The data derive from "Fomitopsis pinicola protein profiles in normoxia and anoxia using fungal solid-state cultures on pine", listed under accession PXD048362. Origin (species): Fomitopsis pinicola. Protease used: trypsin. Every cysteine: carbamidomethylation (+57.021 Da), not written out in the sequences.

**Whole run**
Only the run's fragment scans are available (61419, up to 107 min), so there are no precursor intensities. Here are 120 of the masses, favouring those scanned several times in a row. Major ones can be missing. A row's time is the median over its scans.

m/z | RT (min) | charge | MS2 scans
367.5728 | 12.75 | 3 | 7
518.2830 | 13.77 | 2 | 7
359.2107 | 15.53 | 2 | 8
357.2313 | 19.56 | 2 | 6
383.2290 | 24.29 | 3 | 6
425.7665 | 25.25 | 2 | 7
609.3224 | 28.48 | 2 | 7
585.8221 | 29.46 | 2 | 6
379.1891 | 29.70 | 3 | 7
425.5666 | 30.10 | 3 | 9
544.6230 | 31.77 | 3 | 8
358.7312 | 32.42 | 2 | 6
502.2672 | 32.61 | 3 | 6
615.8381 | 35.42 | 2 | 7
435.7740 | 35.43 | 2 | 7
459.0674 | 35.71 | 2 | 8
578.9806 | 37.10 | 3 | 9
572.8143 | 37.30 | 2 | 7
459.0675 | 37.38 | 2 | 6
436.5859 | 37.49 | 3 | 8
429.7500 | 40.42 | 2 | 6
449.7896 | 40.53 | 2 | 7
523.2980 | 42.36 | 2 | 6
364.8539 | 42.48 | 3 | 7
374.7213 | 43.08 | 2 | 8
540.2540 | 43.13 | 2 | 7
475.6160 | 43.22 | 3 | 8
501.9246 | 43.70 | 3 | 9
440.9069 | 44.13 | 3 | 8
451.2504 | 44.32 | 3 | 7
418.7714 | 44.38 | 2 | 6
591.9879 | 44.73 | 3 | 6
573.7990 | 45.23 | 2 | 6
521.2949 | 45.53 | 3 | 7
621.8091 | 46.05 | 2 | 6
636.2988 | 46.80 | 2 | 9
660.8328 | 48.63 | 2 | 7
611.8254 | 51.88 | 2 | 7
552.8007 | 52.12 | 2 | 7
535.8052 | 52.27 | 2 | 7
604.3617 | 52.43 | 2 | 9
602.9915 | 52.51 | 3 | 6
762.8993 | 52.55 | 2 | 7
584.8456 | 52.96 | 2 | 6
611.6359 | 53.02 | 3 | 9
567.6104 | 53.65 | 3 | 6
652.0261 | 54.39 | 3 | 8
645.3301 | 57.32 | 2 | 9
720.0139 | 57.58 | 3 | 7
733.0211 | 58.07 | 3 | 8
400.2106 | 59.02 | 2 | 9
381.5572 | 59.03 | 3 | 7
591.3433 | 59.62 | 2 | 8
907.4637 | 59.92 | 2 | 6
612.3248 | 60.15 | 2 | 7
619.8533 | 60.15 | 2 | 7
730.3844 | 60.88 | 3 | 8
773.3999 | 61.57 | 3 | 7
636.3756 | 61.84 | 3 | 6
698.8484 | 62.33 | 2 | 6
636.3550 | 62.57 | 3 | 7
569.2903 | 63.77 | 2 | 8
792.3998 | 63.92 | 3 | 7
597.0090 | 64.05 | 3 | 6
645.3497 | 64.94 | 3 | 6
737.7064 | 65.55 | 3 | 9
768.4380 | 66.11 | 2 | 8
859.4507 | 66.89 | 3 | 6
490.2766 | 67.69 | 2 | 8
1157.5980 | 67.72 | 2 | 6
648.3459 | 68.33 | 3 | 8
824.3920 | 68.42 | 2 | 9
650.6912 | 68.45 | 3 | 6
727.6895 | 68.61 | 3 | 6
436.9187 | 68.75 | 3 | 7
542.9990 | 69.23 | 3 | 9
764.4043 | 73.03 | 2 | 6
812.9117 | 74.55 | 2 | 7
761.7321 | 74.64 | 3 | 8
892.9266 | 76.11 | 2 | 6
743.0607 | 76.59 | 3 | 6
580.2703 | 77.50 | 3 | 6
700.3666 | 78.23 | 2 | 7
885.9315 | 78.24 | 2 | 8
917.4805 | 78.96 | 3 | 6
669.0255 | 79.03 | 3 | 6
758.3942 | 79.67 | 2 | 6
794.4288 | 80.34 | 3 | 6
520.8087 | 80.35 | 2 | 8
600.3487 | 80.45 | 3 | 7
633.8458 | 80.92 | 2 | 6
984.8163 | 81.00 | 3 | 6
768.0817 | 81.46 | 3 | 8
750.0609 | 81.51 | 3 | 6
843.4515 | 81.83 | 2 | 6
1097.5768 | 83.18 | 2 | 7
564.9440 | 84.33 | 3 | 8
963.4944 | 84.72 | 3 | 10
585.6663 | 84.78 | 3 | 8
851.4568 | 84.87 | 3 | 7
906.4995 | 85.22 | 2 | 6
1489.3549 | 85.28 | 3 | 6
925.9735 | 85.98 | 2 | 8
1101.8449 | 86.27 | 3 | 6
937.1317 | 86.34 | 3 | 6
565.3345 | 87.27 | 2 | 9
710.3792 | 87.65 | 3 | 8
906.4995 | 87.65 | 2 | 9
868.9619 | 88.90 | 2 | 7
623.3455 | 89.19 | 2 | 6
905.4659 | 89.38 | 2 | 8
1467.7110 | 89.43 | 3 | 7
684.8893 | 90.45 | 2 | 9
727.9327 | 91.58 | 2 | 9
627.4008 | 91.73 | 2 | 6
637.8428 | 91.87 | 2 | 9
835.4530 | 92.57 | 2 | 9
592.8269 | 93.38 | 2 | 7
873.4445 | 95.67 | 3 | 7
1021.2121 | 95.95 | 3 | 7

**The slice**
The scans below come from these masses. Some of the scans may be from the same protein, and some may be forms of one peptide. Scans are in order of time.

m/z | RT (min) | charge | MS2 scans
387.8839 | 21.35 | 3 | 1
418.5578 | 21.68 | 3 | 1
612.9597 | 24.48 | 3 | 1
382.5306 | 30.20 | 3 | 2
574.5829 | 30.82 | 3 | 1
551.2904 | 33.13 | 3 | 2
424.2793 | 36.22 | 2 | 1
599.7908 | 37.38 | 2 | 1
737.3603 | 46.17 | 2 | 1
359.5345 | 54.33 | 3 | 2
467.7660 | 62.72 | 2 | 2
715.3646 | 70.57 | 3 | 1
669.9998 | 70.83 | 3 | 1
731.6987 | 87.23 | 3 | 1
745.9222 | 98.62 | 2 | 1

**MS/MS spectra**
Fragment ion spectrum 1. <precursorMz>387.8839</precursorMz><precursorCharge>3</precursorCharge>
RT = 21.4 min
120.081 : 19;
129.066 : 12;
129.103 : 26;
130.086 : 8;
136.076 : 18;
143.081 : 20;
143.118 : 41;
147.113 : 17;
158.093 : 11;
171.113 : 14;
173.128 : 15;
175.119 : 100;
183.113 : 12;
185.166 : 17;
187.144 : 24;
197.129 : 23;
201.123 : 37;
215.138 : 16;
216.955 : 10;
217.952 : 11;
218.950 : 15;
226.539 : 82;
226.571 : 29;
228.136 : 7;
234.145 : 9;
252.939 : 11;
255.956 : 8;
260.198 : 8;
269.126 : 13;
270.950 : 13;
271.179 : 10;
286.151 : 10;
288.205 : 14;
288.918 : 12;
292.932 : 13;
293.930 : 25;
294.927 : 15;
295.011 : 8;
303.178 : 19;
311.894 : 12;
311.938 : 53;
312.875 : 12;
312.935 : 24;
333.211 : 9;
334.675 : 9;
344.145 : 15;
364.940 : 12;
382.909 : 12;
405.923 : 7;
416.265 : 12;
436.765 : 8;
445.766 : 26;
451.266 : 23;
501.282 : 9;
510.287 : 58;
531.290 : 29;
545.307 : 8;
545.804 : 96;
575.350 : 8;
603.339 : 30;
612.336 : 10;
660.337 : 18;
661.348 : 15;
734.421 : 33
Labelled peaks:
175.119	y1
288.205	y2
451.266	y3
734.421	y6
445.766	y7(2+)
510.287	y8(2+)
545.804	y9(2+)
143.081	b2
158.093	y1-NH3
271.179	y2-NH3
436.765	y7-H2O(2+)
501.282	y8-H2O(2+)
136.076	Y immonium
Assignment: AAERPSVYIR [high]

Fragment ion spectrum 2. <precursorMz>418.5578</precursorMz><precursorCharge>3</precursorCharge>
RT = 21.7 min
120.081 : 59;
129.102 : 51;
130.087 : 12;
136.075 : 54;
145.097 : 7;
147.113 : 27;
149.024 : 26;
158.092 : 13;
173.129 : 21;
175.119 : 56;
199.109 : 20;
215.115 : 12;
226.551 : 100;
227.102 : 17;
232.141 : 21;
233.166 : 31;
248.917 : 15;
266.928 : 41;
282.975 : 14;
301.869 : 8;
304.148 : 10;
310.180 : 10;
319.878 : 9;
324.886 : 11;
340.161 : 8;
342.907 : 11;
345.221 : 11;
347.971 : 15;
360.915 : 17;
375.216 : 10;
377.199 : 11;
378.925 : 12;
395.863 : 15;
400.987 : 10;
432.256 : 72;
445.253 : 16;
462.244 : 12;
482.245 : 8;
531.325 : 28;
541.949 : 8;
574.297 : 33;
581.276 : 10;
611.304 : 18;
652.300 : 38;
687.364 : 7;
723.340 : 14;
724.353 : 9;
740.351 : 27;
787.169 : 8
Labelled peaks:
175.119	y1
232.141	y2
345.221	y3
432.256	y4
531.325	y5
581.276	b5
652.300	b6
723.340	b7
158.092	y1-NH3
215.115	y2-NH3
173.129	a2
Assignment: SLHENAAVSIGR [high]

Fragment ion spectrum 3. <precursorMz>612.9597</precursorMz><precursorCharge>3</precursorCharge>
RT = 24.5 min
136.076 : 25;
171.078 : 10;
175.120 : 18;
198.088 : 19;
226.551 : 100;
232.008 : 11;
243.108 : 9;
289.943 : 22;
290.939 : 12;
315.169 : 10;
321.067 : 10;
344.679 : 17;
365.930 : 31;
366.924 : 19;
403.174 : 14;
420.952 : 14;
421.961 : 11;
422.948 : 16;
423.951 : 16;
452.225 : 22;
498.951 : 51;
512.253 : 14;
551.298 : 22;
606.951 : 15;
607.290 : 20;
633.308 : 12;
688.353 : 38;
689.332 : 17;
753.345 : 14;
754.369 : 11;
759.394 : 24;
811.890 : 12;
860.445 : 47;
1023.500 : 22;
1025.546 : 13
Labelled peaks:
175.120	y1
452.225	y3
551.298	y4
688.353	y5
344.679	y5(2+)
759.394	y6
860.445	y7
1023.500	y8
512.253	y8(2+)
633.308	y10(2+)
315.169	b3
753.345	y12-NH3(2+)
198.088	b2-H2O
606.951	parent-H2O(3+)
607.290	parent-NH3(3+)
243.108	int. NQ
136.076	Y immonium
Assignment: QSVQENQYTAHVYNR [high]

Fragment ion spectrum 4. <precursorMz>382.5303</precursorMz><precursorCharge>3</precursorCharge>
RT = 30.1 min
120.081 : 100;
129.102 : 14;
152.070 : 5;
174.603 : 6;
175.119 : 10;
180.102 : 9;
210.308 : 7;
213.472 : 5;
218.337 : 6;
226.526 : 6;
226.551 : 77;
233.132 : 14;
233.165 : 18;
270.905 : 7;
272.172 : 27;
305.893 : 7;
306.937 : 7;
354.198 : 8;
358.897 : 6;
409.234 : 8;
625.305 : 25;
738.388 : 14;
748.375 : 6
Labelled peaks:
175.119	y1
272.172	y2
409.234	y3
625.305	y5
738.388	y6
233.165	a2
120.081	F immonium
Assignment: FLM[+15.9949]LSEHPR [high]

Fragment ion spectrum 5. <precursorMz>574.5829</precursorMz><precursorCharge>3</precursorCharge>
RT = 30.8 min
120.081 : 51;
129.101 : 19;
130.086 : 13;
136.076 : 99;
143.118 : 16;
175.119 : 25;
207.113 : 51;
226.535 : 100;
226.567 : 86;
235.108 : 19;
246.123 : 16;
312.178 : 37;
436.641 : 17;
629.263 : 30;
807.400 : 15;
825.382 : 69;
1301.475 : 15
Labelled peaks:
175.119	y1
312.178	y2
629.263	y5
825.382	y7
235.108	b2
207.113	a2
136.076	Y immonium
Assignment: YASWCTQPVSDDHR [fairly high]

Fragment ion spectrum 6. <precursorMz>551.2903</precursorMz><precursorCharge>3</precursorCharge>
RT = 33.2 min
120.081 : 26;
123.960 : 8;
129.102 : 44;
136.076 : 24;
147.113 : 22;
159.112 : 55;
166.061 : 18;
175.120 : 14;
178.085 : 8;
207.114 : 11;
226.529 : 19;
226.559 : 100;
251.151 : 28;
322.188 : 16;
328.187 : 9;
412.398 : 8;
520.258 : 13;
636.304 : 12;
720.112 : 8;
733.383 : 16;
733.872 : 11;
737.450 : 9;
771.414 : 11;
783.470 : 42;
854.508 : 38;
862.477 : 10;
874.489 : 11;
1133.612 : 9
Labelled peaks: nothing assigned
Assignment: no reliable match

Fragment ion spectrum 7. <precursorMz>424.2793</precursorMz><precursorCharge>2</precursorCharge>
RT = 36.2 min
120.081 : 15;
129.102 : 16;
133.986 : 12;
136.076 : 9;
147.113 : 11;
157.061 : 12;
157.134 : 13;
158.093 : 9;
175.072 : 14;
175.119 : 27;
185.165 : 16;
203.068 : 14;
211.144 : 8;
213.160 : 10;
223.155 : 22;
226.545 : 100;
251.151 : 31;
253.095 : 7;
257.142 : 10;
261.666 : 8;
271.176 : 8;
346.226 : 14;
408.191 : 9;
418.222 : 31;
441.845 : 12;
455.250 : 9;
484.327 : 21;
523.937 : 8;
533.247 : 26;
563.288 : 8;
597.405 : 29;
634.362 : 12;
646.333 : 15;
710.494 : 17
Labelled peaks:
175.119	y1
484.327	y4
597.405	y5
710.494	y6
251.151	b2
158.093	y1-NH3
271.176	y2-NH3
346.226	b3-H2O
223.155	a2
Assignment: HLIPVLR [fairly high]

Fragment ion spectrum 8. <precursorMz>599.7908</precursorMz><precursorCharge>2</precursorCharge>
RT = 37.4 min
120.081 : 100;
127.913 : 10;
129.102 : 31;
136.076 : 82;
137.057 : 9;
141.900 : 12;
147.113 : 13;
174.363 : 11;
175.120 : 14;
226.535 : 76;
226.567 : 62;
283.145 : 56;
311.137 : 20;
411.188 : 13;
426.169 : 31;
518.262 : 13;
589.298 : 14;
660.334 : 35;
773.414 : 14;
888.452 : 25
Labelled peaks:
147.113	y1
518.262	y4
589.298	y5
660.334	y6
773.414	y7
888.452	y8
311.137	b2
426.169	b3
129.102	y1-H2O
283.145	a2
120.081	F immonium
136.076	Y immonium
Assignment: FYDIAANEQK [high]

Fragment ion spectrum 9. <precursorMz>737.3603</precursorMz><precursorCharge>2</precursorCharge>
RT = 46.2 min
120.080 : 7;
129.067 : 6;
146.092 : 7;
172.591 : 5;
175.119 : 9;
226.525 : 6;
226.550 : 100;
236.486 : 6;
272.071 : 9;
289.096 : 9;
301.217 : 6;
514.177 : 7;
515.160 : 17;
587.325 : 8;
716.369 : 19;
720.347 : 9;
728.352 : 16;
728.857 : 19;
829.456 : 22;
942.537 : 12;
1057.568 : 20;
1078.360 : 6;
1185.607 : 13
Labelled peaks:
175.119	y1
587.325	y5
716.369	y6
829.456	y7
942.537	y8
1057.568	y9
289.096	b2
272.071	b2-NH3
514.177	b4-H2O
515.160	b4-NH3
728.352	parent-H2O(2+)
728.857	parent-H2O(2+) M+1
Assignment: QCQDLLENNLAR [high]

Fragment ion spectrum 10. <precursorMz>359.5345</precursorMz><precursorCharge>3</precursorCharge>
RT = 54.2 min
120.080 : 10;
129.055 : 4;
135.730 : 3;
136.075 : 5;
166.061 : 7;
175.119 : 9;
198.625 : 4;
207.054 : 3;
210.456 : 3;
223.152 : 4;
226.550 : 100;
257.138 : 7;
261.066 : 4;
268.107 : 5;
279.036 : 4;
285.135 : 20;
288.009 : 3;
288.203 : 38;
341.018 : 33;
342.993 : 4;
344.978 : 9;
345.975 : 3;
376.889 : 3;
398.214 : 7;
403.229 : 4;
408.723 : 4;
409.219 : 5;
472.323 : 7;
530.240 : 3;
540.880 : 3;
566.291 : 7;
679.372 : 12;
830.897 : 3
Labelled peaks:
175.119	y1
288.203	y2
403.229	y3
566.291	y4
679.372	y5
408.723	y6(2+)
398.214	b3
120.080	F immonium
136.075	Y immonium
Assignment: LFHIYDIR [high]

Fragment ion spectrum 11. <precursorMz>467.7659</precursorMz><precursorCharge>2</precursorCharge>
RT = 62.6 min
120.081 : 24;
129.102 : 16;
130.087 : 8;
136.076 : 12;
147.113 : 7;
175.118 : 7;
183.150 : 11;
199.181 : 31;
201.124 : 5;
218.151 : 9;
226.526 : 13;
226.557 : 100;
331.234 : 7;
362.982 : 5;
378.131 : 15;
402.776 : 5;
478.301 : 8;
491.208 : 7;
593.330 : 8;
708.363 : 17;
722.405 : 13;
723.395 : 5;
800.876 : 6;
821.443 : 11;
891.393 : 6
Labelled peaks:
147.113	y1
218.151	y2
331.234	y3
478.301	y4
593.330	y5
708.363	y6
821.443	y7
129.102	y1-H2O
130.087	y1-NH3
201.124	y2-NH3
199.181	a2
378.131	int. DDF
120.081	F immonium
Assignment: LLDDFIAK [high]

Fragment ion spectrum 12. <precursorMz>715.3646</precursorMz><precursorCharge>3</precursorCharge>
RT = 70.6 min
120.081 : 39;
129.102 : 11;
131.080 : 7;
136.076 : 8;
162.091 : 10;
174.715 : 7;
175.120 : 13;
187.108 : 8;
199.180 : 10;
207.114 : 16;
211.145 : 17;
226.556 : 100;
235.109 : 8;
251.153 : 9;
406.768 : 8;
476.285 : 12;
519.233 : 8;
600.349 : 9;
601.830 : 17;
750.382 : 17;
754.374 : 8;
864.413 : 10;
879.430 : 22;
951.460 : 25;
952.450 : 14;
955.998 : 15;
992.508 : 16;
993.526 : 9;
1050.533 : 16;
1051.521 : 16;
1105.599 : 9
Labelled peaks:
175.120	y1
476.285	y4
951.460	y8
1050.533	y9
235.109	b2
207.114	a2
120.081	F immonium
Assignment: FSPTNPSHLLVSSWDTTVR [fairly high]

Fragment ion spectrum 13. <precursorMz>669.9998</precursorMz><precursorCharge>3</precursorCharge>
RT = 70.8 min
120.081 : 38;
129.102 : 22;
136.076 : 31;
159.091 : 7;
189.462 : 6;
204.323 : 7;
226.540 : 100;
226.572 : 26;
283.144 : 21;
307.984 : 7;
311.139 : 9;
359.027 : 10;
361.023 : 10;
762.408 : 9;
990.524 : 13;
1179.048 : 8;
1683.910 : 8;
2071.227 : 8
Labelled peaks: nothing assigned
Assignment: no peptide assigned

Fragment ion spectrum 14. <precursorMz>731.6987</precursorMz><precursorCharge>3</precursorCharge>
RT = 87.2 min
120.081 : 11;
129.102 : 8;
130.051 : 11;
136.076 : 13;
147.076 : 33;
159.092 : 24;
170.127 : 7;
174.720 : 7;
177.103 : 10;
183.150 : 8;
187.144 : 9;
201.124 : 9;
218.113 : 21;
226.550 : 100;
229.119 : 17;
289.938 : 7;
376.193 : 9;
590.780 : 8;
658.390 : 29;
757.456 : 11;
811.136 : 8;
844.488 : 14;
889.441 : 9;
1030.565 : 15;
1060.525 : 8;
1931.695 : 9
Labelled peaks:
658.390	y6
757.456	y7
844.488	y8
1030.565	y9
229.119	b2
376.193	b3
201.124	a2
120.081	F immonium
159.092	W immonium
Assignment: VEFVSACNNAAWSVGEIALR [fairly high]

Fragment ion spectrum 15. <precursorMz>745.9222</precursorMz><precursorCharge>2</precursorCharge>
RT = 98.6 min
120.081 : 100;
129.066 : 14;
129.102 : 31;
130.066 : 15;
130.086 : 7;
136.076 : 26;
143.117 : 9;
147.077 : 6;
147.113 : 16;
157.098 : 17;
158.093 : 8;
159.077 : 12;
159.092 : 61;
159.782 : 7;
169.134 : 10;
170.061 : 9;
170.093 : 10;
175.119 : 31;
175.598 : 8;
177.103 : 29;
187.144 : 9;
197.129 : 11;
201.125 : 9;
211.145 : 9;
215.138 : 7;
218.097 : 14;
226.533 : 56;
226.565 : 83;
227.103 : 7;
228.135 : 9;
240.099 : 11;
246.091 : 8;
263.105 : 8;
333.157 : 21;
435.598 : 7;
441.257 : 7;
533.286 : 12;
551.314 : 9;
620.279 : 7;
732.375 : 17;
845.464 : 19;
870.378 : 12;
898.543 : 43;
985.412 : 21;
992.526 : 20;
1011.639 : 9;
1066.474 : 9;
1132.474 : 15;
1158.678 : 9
Labelled peaks:
175.119	y1
898.543	y8
1011.639	y9
1158.678	y10
333.157	b3
441.257	y8-NH3(2+)
158.093	a2
120.081	F immonium
Assignment: NAFFIPTLEGLLR [medium]

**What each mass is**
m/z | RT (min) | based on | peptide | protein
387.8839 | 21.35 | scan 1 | AAERPSVYIR | WD40 repeat-like protein (S8E0L0)
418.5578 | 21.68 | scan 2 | SLHENAAVSIGR | Importin N-terminal domain-containing protein (S8E6X2)
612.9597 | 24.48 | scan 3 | QSVQENQYTAHVYNR | Synaptobrevin homolog YKT6 (A0A165LSI1)
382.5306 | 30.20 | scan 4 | FLM[+15.9949]LSEHPR | Importin N-terminal domain-containing protein (S8E6X2)
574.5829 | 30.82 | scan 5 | YASWCTQPVSDDHR | Importin N-terminal domain-containing protein (S8E6X2)
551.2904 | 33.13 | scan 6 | unknown | -
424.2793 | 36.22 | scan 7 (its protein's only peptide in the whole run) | HLIPVLR | NAD-binding protein (S8E5V5) (rests on one peptide)
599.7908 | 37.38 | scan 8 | FYDIAANEQK | WD40 repeat-like protein (S8E0L0)
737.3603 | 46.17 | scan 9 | QCQDLLENNLAR | Uncharacterized protein (S8DZ55)
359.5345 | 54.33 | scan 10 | LFHIYDIR | WD40 repeat-like protein (S8E0L0)
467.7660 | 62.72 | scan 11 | LLDDFIAK | Synaptobrevin homolog YKT6 (A0A165LSI1)
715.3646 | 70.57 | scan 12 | FSPTNPSHLLVSSWDTTVR | WD40 repeat-like protein (S8E0L0)
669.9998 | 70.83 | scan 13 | unknown | -
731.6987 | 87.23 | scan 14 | VEFVSACNNAAWSVGEIALR | Importin N-terminal domain-containing protein (S8E6X2)
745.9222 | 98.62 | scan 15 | NAFFIPTLEGLLR (uncertain) | Importin N-terminal domain-containing protein (S8E6X2), if the peptide is right

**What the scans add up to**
- Scans 1, 8, 10 and 12: 4 peptides of WD40 repeat-like protein (FOMPIDRAFT_1061466, S8E0L0, Fomitopsis schrenkii). These scans cover residues 20-48, 156-163 and 306-315 of its 329 residues.
- Scans 2, 4, 5 and 14: 4 peptides of Importin N-terminal domain-containing protein (FOMPIDRAFT_1023791, S8E6X2, Fomitopsis schrenkii). These scans cover residues 179-187, 482-495, 745-764 and 795-806 of its 918 residues. Scan 15 may belong here too.
- Scans 3 and 11: 2 peptides of Synaptobrevin homolog YKT6 (DAEQUDRAFT_747296, A0A165LSI1, Daedalea quercina). These scans cover residues 58-72 and 100-107 of its 199 residues.